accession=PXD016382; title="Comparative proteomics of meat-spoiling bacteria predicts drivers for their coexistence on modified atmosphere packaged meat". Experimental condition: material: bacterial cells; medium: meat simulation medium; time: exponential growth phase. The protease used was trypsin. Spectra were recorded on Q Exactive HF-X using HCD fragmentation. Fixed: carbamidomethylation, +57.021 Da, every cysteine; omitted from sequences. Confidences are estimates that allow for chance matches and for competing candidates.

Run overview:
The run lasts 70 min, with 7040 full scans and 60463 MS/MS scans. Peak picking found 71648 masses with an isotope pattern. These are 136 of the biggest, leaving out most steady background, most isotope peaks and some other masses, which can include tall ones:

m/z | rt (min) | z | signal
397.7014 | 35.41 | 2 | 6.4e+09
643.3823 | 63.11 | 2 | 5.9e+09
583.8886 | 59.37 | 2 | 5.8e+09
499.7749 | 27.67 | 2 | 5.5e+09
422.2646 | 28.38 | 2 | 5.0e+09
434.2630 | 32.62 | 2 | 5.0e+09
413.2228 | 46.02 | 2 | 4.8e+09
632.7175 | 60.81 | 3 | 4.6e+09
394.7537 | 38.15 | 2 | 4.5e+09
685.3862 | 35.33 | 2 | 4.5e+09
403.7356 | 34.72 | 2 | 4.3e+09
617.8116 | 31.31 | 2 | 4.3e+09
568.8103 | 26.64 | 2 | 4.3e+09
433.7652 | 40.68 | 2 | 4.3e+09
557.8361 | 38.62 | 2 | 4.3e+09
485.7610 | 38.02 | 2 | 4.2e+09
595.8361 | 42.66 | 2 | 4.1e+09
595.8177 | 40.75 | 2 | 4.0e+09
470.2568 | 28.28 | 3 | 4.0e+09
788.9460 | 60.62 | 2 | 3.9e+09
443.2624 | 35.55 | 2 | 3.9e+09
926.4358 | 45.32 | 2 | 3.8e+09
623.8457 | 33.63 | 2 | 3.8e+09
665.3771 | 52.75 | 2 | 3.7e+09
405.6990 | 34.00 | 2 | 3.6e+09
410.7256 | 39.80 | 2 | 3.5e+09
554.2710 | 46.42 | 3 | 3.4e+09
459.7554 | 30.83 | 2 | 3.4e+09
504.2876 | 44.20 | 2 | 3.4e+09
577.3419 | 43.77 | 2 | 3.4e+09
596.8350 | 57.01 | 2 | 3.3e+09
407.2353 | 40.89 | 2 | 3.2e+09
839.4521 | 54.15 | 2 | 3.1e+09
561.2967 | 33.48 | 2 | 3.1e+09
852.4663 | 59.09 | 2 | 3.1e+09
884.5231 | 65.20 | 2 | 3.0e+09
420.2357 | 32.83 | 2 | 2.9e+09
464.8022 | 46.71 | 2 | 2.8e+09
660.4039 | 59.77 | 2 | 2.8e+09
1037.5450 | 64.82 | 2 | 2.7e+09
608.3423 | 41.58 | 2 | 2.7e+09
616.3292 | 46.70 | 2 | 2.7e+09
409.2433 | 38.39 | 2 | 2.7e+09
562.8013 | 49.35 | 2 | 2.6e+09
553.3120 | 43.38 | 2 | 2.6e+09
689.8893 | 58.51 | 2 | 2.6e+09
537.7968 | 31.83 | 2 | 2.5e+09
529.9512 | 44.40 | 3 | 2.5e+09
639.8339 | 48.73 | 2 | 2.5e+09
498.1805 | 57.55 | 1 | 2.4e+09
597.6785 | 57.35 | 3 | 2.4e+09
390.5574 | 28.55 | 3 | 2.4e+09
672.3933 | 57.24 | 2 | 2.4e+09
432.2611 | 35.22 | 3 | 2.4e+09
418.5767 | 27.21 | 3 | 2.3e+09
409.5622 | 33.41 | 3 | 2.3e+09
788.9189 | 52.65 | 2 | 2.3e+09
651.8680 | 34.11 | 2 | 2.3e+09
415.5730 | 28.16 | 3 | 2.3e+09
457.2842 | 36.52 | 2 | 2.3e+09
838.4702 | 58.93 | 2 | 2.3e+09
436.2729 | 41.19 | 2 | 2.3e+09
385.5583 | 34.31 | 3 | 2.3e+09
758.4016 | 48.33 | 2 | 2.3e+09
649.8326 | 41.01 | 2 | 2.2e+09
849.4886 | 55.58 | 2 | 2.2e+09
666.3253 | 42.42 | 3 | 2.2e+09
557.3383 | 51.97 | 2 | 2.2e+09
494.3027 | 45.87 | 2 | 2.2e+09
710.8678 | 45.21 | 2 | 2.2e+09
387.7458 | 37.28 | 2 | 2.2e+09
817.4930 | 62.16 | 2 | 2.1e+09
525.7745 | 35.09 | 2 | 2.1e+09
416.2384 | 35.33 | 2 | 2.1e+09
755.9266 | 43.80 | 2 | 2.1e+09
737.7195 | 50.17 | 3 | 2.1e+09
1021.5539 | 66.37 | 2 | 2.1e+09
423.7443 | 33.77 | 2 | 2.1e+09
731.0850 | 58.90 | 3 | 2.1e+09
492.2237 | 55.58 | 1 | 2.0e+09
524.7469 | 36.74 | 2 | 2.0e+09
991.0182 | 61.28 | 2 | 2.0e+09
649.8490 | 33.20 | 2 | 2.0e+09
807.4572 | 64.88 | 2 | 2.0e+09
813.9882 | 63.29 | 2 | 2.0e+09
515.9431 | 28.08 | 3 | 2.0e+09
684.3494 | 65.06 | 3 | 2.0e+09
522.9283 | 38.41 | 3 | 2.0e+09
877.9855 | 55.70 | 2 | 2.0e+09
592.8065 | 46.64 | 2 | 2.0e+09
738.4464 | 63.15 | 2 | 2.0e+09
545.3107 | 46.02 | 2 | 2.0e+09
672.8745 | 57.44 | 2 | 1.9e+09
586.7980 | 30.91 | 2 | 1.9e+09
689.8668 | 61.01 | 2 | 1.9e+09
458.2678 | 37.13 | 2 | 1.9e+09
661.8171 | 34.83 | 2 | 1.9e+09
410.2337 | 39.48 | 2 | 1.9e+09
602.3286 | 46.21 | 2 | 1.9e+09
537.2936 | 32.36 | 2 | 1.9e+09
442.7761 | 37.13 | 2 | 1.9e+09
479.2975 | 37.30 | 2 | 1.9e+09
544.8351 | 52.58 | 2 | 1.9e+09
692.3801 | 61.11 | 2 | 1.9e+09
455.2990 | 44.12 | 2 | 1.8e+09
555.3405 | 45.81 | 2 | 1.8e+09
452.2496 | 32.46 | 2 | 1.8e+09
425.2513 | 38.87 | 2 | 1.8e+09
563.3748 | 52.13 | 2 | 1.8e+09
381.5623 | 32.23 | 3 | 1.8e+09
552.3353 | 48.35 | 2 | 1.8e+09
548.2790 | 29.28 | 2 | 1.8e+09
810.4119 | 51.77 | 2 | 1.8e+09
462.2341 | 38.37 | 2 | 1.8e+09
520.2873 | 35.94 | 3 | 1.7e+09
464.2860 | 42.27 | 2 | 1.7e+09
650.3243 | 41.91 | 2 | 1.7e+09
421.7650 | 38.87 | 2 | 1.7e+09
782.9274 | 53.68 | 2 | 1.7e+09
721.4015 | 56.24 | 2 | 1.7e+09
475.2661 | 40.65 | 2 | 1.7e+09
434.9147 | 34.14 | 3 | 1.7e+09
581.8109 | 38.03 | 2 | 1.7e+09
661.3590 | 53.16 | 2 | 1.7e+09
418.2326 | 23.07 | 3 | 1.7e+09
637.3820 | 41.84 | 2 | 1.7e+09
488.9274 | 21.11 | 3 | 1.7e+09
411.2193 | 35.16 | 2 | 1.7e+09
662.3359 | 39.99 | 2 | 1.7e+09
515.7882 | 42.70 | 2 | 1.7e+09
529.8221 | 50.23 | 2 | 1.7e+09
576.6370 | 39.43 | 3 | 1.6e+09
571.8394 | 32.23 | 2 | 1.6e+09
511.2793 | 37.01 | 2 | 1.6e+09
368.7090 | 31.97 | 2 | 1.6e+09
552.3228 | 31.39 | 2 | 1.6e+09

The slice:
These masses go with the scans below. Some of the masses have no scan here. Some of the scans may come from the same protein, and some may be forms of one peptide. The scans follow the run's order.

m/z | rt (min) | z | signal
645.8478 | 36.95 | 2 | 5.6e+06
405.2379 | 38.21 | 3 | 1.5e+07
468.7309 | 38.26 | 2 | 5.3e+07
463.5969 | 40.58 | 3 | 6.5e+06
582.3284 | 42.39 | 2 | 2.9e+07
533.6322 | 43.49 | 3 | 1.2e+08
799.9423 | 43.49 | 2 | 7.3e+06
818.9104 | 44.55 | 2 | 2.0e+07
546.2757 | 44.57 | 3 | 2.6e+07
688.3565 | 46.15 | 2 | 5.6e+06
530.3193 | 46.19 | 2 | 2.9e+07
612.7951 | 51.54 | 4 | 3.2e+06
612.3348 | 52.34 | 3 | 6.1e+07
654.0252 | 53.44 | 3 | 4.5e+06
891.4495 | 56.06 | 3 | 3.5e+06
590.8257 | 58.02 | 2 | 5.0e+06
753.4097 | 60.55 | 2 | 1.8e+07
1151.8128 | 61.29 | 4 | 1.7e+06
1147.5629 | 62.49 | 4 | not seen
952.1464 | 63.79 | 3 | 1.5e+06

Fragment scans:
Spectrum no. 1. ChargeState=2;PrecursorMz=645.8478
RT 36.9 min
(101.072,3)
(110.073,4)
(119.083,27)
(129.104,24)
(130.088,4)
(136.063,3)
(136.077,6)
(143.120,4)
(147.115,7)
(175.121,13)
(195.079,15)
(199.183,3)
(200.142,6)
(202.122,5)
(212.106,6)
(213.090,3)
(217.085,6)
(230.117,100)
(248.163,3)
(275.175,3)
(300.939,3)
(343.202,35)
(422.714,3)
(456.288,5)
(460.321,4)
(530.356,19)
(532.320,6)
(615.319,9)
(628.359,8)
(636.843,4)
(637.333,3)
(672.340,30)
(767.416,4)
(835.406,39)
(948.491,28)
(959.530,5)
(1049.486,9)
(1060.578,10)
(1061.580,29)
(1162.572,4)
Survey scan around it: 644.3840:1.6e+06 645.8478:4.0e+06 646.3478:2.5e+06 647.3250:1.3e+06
Ions assigned:
- y1 +K, 147.115
- y3 +AG, 275.175
- y6 +PNE, 615.319
- y7 +G, 672.340
- y8 +Y, 835.406
- y9 +I, 948.491
- y10 +I, 1061.580
- b2 +TQ, 230.117
- b3 +I, 343.202
- b4 +I, 456.288
- y1-H2O, 129.104
- y1-NH3, 130.088
- b2-H2O, 212.106
- b2-NH3, 213.090
- a2, 202.122
- precursor-H2O^2+, 636.843
- precursor-NH3^2+, 637.333
- Imm-Q, 101.072
- Imm-Y, 136.077
Call: TQIIYGPNEAGK
Confidence: 0.99

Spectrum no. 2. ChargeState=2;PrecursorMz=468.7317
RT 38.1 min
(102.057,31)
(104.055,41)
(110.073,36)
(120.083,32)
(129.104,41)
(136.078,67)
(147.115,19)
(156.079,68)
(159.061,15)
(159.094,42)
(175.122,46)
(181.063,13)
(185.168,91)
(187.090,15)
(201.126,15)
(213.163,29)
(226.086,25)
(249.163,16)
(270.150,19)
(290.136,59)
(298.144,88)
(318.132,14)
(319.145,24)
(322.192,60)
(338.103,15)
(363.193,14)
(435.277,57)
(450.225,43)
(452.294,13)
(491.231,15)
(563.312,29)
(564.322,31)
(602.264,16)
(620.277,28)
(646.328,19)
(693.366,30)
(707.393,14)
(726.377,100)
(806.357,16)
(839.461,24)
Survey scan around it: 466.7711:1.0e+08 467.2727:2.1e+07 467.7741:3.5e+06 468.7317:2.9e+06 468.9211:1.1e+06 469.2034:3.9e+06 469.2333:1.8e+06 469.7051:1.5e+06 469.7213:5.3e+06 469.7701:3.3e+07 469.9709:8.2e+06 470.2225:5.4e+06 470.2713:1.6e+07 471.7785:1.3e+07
Ions assigned:
- y1 +R, 175.122
- y2 +F, 322.192
- y3 +L, 435.277
- y4 +E, 564.322
- y5 +E, 693.366
- b2-H2O, 226.086
- a1, 102.057
- Imm-F, 120.083
Call: ENEELFR
Confidence: 0.99

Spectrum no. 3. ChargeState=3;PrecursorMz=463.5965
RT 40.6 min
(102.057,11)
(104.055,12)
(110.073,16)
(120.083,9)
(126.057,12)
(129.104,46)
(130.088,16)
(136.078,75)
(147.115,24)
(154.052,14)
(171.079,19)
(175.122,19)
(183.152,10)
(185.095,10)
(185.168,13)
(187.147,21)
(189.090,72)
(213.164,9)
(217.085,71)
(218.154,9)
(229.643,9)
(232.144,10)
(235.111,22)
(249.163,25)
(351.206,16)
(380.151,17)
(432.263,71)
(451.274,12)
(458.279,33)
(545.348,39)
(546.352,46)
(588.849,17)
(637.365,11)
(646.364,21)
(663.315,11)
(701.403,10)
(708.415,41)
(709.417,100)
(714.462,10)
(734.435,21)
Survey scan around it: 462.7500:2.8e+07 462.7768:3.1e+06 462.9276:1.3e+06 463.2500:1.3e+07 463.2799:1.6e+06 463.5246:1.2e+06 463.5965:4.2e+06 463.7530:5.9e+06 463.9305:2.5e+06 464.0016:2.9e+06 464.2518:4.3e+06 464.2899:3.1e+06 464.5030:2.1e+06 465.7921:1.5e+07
Ions assigned: none made
Call: no confident match

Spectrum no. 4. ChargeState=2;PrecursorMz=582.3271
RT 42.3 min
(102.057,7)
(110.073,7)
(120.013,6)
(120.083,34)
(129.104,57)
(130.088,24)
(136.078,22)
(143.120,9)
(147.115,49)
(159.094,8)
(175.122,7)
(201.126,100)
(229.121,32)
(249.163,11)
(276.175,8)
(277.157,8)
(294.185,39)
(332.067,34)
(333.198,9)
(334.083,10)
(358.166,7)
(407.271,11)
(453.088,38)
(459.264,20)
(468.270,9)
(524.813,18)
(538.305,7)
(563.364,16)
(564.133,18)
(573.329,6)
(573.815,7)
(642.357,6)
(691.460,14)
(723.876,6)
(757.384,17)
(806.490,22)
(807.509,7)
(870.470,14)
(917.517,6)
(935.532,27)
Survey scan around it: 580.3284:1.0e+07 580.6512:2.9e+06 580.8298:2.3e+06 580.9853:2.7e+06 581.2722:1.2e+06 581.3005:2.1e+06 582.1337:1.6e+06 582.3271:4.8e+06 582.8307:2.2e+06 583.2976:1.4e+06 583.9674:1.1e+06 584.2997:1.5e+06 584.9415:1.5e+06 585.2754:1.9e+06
Ions assigned:
- y1 +K, 147.115
- y2 +F, 294.185
- y3 +I, 407.271
- y5 +GV, 563.364
- y6 +K, 691.460
- y7 +D, 806.490
- y8 +E, 935.532
- y8^2+, 468.270
- y9^2+ +L, 524.813
- b2 +DL, 229.121
- b3 +E, 358.166
- b7, 757.384
- b8 +I, 870.470
- y1-H2O, 129.104
- y1-NH3, 130.088
- y2-H2O, 276.175
- y2-NH3, 277.157
- y8-H2O, 917.517
- y8-H2O^2+, 459.264
- a2, 201.126
- precursor-NH3^2+, 573.815
- Imm-E, 102.057
- Imm-F, 120.083
Call: DLEDKGVIFK
Confidence: 0.99

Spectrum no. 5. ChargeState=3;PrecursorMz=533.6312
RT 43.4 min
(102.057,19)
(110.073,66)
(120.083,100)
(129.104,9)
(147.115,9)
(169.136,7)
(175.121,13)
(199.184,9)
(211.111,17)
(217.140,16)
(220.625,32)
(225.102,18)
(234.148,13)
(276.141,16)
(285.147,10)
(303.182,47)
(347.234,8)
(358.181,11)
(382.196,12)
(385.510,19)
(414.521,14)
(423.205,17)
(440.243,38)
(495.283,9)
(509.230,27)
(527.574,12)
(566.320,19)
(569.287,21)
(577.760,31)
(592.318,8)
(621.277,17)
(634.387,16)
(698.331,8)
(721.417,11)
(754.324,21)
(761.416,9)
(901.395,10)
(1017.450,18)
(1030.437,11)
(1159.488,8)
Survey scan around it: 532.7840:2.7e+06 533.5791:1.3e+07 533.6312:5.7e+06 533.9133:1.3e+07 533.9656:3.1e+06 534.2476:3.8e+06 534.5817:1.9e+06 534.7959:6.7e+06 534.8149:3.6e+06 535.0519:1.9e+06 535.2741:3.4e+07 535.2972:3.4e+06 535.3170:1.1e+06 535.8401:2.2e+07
Ions assigned:
- y1 +K, 147.115
- y2 +S, 234.148
- y3 +I, 347.234
- y6 +SSI, 634.387
- y7 +S, 721.417
- b3 +MIH, 382.196
- b4 +L, 495.283
- b5 +A, 566.320
- y1-H2O, 129.104
- a2, 217.140
- Imm-H, 110.073
Call: MIHLAPNTSSSIISK
Confidence: 0.99

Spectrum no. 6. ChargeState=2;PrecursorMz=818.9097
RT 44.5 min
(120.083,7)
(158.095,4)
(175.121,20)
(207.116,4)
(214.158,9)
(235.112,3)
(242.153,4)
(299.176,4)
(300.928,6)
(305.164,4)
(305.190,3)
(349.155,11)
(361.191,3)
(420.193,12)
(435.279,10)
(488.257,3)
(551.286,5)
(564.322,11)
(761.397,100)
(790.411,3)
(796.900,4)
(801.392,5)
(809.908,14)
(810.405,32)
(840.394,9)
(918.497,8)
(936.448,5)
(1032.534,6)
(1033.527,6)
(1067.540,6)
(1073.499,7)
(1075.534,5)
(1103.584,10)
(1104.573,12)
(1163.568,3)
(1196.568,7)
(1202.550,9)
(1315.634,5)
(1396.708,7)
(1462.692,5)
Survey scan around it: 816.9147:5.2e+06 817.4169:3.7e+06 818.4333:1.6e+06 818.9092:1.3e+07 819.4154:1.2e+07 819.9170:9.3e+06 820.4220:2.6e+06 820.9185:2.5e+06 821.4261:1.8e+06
Relative to scan 2, the neutral mass is about 700.36 Da heavier. Recurring here: that scan's y1, y3 and y4.
Ions assigned:
- y1 +R, 175.121
- y3 +LF, 435.279
- y4 +E, 564.322
- y7 +ENE, 936.448
- y13^2+, 761.397
- b10, 1073.499
- b11 +E, 1202.550
- b12 +L, 1315.634
- b13 +F, 1462.692
- y1-NH3, 158.095
- y2-NH3, 305.164
- y8-NH3, 1075.534
- precursor-H2O^2+, 809.908
- precursor-NH3^2+, 810.405
- Imm-F, 120.083
Call: DTGSALRENEELFR
Confidence: 0.90
Further peaks fit a co-eluting peptide: AYNAIANGVGETAVSAK (2+, m/z 818.44): b2 235.112, b3 349.155, b4 420.193, y10 918.497, y12 1103.584

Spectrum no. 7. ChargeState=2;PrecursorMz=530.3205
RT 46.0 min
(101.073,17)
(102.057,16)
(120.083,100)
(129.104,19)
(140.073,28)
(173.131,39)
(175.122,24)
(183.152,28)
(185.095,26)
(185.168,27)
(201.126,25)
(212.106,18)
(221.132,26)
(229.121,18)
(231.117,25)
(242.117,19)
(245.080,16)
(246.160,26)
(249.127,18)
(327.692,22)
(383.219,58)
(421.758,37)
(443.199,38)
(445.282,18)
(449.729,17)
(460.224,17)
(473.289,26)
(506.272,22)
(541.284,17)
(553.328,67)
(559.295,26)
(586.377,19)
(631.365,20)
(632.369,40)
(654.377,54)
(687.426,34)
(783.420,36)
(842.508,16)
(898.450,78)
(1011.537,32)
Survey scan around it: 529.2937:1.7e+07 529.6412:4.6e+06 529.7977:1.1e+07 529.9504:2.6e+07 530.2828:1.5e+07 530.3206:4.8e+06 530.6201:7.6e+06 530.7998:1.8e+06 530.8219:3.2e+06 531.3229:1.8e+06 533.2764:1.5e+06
Ions assigned:
- y1 +R, 175.122
- y5, 473.289
- y6 +I, 586.377
- y7 +T, 687.426
- b3-H2O, 242.117
Call: GTTLTIAIGGR
Confidence: 0.90

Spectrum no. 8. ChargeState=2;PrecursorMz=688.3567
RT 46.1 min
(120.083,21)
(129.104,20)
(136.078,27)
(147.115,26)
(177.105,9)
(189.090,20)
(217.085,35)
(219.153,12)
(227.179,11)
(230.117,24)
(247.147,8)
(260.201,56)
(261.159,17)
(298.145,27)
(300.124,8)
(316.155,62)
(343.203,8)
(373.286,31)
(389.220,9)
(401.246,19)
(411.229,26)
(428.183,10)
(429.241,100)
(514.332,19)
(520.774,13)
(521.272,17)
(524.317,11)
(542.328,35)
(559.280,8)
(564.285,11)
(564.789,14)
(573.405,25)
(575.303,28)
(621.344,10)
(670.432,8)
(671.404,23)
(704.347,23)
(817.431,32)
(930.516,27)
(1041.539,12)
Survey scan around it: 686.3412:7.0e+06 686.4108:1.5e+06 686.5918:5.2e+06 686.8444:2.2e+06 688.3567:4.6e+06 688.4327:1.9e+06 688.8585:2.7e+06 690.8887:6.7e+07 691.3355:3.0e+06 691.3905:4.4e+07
Ions assigned:
- y1 +K, 147.115
- y2 +N, 261.159
- y3 +Q, 389.220
- y4 +W, 575.303
- y5 +E, 704.347
- y6 +L, 817.431
- y7 +L, 930.516
- b2 +SE, 217.085
- b5 +TQL, 559.280
- y1-H2O, 129.104
- b3-H2O, 300.124
- b4-H2O, 428.183
- a2, 189.090
- internal TQL, 343.203
Call: SETQLLEWQNK
Confidence: 0.99

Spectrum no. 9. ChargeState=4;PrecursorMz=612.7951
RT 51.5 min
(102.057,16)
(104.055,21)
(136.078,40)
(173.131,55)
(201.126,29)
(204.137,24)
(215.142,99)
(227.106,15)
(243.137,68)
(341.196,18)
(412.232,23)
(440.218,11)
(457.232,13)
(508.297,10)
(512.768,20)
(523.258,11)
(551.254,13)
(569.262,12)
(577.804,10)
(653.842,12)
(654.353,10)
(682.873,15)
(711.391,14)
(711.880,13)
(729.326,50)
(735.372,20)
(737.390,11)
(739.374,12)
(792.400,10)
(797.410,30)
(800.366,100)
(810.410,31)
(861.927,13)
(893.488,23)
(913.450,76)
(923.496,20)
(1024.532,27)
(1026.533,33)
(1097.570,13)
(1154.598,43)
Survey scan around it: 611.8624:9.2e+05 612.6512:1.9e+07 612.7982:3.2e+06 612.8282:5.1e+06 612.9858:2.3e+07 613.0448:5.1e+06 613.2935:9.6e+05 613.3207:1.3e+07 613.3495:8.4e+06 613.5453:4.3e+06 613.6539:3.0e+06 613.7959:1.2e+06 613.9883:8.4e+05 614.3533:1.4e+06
Ions assigned:
- y4, 508.297
- y11^2+, 653.842
- y12^2+ +Y, 735.372
- Imm-M, 104.055
- Imm-Y, 136.078
Call: MPELSEYEYGFHDKDVSVFR
Confidence: 0.60
Alternatives: anything else - 0.40

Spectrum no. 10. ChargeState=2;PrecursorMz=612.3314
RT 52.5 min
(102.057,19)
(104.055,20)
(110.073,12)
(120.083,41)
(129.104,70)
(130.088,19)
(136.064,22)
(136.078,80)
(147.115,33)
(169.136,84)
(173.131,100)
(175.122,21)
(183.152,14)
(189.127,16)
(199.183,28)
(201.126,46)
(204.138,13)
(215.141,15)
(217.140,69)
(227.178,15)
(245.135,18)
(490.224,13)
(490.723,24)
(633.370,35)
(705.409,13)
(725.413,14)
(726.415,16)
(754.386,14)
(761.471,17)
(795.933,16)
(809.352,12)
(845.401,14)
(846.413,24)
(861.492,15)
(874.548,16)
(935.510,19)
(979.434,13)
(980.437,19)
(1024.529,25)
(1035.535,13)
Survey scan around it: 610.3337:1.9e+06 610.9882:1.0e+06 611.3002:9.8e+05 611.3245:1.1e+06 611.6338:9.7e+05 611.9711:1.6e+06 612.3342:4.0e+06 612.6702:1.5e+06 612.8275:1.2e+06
Ions assigned: none made
Call: unidentified

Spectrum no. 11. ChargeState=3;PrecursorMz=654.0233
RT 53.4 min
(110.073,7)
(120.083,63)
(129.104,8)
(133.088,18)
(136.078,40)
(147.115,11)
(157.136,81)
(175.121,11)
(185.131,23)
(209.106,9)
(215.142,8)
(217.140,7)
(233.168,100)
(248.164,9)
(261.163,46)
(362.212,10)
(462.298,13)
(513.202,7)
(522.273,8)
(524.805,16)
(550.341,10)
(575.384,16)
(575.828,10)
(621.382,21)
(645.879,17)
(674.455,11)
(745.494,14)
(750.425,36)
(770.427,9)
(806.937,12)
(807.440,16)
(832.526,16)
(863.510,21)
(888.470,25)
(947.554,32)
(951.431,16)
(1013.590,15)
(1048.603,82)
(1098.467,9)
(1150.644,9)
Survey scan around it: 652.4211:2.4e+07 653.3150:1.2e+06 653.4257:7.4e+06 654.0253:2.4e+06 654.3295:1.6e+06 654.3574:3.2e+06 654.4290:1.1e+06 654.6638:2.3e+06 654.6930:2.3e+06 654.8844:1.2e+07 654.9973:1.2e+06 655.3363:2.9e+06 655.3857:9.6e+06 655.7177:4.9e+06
Ions assigned:
- y1 +K, 147.115
- y9, 1013.590
- y10 +H, 1150.644
- y10^2+, 575.828
- y14^2+, 806.937
- y15^2+ +Y, 888.470
- b2 +AI, 185.131
- y1-H2O, 129.104
- a2, 157.136
- internal YSFD, 513.202
- Imm-H, 110.073
- Imm-F, 120.083
- Imm-Y, 136.078
- y14^2+ 13C, 807.440
Call: AIYSFDIHGLQNVQNLK
Confidence: 0.90

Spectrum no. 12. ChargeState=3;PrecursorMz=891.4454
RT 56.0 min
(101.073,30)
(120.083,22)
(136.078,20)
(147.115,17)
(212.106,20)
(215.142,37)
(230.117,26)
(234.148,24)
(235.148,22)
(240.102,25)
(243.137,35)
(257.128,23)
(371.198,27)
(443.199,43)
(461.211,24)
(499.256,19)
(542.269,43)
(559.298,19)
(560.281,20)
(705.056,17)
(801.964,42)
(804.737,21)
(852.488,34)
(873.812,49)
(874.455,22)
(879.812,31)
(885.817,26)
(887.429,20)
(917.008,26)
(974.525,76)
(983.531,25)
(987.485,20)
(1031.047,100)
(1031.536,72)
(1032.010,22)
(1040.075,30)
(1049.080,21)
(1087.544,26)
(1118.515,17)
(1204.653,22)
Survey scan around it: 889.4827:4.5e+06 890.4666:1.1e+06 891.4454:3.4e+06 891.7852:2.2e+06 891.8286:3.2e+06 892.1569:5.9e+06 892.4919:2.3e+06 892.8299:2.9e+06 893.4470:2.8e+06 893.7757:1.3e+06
Ions assigned:
- y1 +K, 147.115
- y2 +S, 234.148
- y9, 1118.515
- y15^2+, 887.429
- y17^2+ +SL, 987.485
- y19^2+ +LS, 1087.544
- b2 +IE, 243.137
- b3 +Q, 371.198
- b4 +Q, 499.256
- a2, 215.142
- Imm-Q, 101.073
- Imm-F, 120.083
- Imm-Y, 136.078
Call: IEQQLSSLLQEADVEDDKSFYSK
Confidence: 0.90

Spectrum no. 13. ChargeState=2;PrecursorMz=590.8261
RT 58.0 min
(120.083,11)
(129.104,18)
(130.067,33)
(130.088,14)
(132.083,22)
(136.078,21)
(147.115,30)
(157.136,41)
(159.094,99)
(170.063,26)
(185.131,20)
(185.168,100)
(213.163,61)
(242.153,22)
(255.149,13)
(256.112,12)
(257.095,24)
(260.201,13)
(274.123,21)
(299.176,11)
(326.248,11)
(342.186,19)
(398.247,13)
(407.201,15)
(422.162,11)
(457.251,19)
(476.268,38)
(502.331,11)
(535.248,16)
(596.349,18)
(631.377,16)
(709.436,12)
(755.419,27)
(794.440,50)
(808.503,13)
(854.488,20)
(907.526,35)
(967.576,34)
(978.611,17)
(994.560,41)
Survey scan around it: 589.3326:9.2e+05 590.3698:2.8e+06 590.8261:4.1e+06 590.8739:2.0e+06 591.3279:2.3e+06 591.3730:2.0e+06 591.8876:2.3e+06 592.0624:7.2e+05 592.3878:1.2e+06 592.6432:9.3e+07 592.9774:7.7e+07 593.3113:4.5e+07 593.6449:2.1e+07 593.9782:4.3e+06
Ions assigned:
- y1 +K, 147.115
- y2 +I, 260.201
- y4 +EL, 502.331
- y5 +E, 631.377
- y6 +Y, 794.440
- y7 +I, 907.526
- y8 +S, 994.560
- b2 +WS, 274.123
- y1-H2O, 129.104
- y1-NH3, 130.088
- b2-H2O, 256.112
- internal YEE, 422.162
- internal IYEE, 535.248
- Imm-Y, 136.078
- Imm-W, 159.094
Call: WSIYEELIK
Confidence: 0.99

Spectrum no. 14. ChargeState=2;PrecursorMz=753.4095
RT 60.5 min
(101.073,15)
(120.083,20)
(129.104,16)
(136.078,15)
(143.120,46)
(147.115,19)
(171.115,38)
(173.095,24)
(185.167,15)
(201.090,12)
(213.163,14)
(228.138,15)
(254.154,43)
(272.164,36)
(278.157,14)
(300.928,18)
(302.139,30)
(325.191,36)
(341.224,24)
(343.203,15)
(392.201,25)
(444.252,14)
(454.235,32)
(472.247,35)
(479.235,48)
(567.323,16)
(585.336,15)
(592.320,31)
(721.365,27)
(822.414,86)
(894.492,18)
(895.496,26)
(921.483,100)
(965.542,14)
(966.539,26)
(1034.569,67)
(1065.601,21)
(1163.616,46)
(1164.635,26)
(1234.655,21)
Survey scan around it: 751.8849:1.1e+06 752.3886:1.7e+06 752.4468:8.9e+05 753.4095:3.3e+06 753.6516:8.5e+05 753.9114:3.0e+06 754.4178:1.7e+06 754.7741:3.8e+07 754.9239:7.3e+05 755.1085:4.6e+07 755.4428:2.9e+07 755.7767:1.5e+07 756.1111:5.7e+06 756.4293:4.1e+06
Ions assigned:
- y1 +K, 147.115
- y2 +M, 278.157
- y3 +N, 392.201
- y4 +S, 479.235
- y5 +I, 592.320
- y6 +E, 721.365
- y7 +T, 822.414
- y8 +V, 921.483
- y9 +I, 1034.569
- y10 +E, 1163.616
- y11 +A, 1234.655
- b2 +GL, 171.115
- b3 +T, 272.164
- b4 +A, 343.203
- b5 +E, 472.247
- b6 +I, 585.336
- y1-H2O, 129.104
- b3-H2O, 254.154
- b4-H2O, 325.191
- b5-H2O, 454.235
- b6-H2O, 567.323
- a2, 143.120
- a5, 444.252
- internal TA, 173.095
- internal IV-CO, 185.167
- internal AE, 201.090
- internal IV, 213.163
- internal TAE, 302.139
Call: GLTAEIVTEISNMK
Confidence: 0.99

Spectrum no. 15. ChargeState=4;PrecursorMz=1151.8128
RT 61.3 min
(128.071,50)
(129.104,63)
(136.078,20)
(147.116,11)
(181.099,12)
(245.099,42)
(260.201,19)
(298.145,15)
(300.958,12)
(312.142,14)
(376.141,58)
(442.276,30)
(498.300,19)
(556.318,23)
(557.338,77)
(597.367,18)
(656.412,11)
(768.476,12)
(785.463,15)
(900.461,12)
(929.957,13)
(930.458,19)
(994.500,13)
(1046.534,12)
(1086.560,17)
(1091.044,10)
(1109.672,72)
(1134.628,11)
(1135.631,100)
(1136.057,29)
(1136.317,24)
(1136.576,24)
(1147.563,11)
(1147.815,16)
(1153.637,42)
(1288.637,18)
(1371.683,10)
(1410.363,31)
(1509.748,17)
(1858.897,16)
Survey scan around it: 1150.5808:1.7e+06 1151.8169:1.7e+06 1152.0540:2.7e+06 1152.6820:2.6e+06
Ions assigned:
- y1 +K, 147.116
- y2 +I, 260.201
- y5 +PAE, 557.338
- y6 +V, 656.412
- y9 +WDE, 1086.560
- y11 +SD, 1288.637
- y17, 1858.897
- y17^2+, 929.957
- b2 +M(ox)P, 245.099
- b3 +M, 376.141
- y1-H2O, 129.104
- y4-H2O, 442.276
- b2-CH4SO, 181.099
- b3-CH4SO, 312.142
- internal PAE, 298.145
- Imm-Y, 136.078
- y17^2+ 13C, 930.458
Call: M(ox)PMPQWGGDLSELKFEDITYYVKPSEGTVSDWDEVPAEIK isolated at M+1
Confidence: 0.50
Alternatives: MPM(ox)PQWGGDLSELKFEDITYYVKPSEGTVSDWDEVPAEIK isolated at M+1 - 0.05; anything else - 0.45

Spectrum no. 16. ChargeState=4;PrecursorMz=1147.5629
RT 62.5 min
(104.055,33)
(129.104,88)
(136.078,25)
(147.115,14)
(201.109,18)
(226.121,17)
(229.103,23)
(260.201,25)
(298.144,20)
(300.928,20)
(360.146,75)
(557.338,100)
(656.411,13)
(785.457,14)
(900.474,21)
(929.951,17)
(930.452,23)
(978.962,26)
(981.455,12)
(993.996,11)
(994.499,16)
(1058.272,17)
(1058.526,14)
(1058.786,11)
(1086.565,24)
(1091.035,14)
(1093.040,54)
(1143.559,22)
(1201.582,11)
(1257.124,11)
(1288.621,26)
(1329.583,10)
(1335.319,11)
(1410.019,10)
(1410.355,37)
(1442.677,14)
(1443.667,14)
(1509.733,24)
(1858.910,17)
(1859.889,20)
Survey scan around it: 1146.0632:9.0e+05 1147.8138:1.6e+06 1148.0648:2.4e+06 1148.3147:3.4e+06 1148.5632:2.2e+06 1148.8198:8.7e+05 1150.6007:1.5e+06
Ions assigned:
- y1 +K, 147.115
- y2 +I, 260.201
- y5 +PAE, 557.338
- y6 +V, 656.411
- y7 +E, 785.457
- y8 +D, 900.474
- y9 +W, 1086.565
- y10 +D, 1201.582
- y11 +S, 1288.621
- y17, 1858.910
- y17^2+, 929.951
- y18^2+ +K, 993.996
- y22^2+, 1257.124
- y37^3+, 1410.019
- b2 +MP, 229.103
- b3 +M, 360.146
- b12, 1329.583
- b13 +L, 1442.677
- b17^2+, 981.455
- y1-H2O, 129.104
- a2, 201.109
- internal PQ, 226.121
- internal PAE, 298.144
- Imm-M, 104.055
- Imm-Y, 136.078
- y17^2+ 13C, 930.452
- y18^2+ 13C, 994.499
- y37^3+ 13C, 1410.355
Call: MPMPQWGGDLSELKFEDITYYVKPSEGTVSDWDEVPAEIK
Confidence: 0.90

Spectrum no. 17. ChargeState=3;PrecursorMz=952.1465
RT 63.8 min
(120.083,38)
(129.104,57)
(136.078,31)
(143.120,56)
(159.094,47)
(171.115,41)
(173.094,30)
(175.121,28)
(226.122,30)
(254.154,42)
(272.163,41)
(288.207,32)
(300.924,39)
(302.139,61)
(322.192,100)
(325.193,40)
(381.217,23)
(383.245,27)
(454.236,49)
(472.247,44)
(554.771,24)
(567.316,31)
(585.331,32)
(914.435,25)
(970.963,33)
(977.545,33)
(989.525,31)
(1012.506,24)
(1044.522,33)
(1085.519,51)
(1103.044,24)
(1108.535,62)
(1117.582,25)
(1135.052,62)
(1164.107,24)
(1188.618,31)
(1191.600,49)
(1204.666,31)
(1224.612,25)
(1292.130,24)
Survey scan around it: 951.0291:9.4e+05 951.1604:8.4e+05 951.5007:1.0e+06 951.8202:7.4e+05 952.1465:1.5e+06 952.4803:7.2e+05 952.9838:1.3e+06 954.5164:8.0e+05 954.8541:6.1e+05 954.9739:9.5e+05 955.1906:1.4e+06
Ions assigned:
- y1 +R, 175.121
- y2 +F, 322.192
- y8, 1108.535
- y8^2+, 554.771
- y17^2+, 1085.519
- y18^2+ +V, 1135.052
- y19^2+ +I, 1191.600
- b2 +GL, 171.115
- b3 +T, 272.163
- b5 +AE, 472.247
- b6 +I, 585.331
- b3-H2O, 254.154
- b4-H2O, 325.193
- b5-H2O, 454.236
- b6-H2O, 567.316
- a2, 143.120
- internal TA, 173.094
- internal PQ, 226.122
- internal TAE, 302.139
- Imm-F, 120.083
- Imm-W, 159.094
Call: GLTAEIVTEISNMKEEPQWM(ox)LDFR isolated at M+1
Confidence: 0.80
Alternatives: GLTAEIVTEISNMKEEPQW(ox)MLDFR isolated at M+1 - 0.10

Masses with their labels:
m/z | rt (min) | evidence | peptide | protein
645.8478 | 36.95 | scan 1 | TQIIYGPNEAGK | YhaN AAA domain-containing protein (A0A1D2LVH4)
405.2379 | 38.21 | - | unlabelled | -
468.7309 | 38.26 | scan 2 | ENEELFR | sufB
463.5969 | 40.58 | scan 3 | unlabelled | -
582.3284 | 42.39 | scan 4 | DLEDKGVIFK | sufB
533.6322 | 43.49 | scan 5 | MIHLAPNTSSSIISK | sufB
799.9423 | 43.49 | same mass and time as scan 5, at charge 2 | MIHLAPNTSSSIISK | sufB
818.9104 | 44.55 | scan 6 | DTGSALRENEELFR | sufB
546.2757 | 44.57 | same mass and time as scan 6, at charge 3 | DTGSALRENEELFR | sufB
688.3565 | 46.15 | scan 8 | SETQLLEWQNK | YhaN AAA domain-containing protein (A0A1D2LVH4)
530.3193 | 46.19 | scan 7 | GTTLTIAIGGR | sufB
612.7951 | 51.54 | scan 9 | MPELSEYEYGFHDKDVSVFR (uncertain) | sufB, if the peptide is right
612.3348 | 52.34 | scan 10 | unlabelled | -
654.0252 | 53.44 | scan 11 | AIYSFDIHGLQNVQNLK | YhaN AAA domain-containing protein (A0A1D2LVH4)
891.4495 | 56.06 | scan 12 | IEQQLSSLLQEADVEDDKSFYSK | YhaN AAA domain-containing protein (A0A1D2LVH4)
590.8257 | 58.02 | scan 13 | WSIYEELIK | YhaN AAA domain-containing protein (A0A1D2LVH4)
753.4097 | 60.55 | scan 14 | GLTAEIVTEISNMK | sufB
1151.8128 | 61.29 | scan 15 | M(ox)PMPQWGGDLSELKFEDITYYVKPSEGTVSDWDEVPAEIK isolated at M+1 (uncertain) | sufB, if the peptide is right
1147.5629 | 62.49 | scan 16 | MPMPQWGGDLSELKFEDITYYVKPSEGTVSDWDEVPAEIK | sufB
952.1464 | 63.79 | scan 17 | GLTAEIVTEISNMKEEPQWM(ox)LDFR isolated at M+1 (site uncertain) | sufB

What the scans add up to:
- Scans 1, 8, 11, 12 and 13: 5 peptides of YhaN AAA domain-containing protein (CNY62_03330, A0A1D2LVH4). These scans cover residues 25-36, 124-140, 217-227, 245-253 and 637-659 of its 909 residues.
- Scans 2, 4, 5, 6, 7, 14, 16 and 17: 8 peptides of Fe-S cluster assembly protein SufB (sufB, A0A1D2KL64). These scans cover residues 28-51, 61-100, 135-158, 311-321 and 331-345 of its 465 residues. Scans 9 and 15 may belong here too.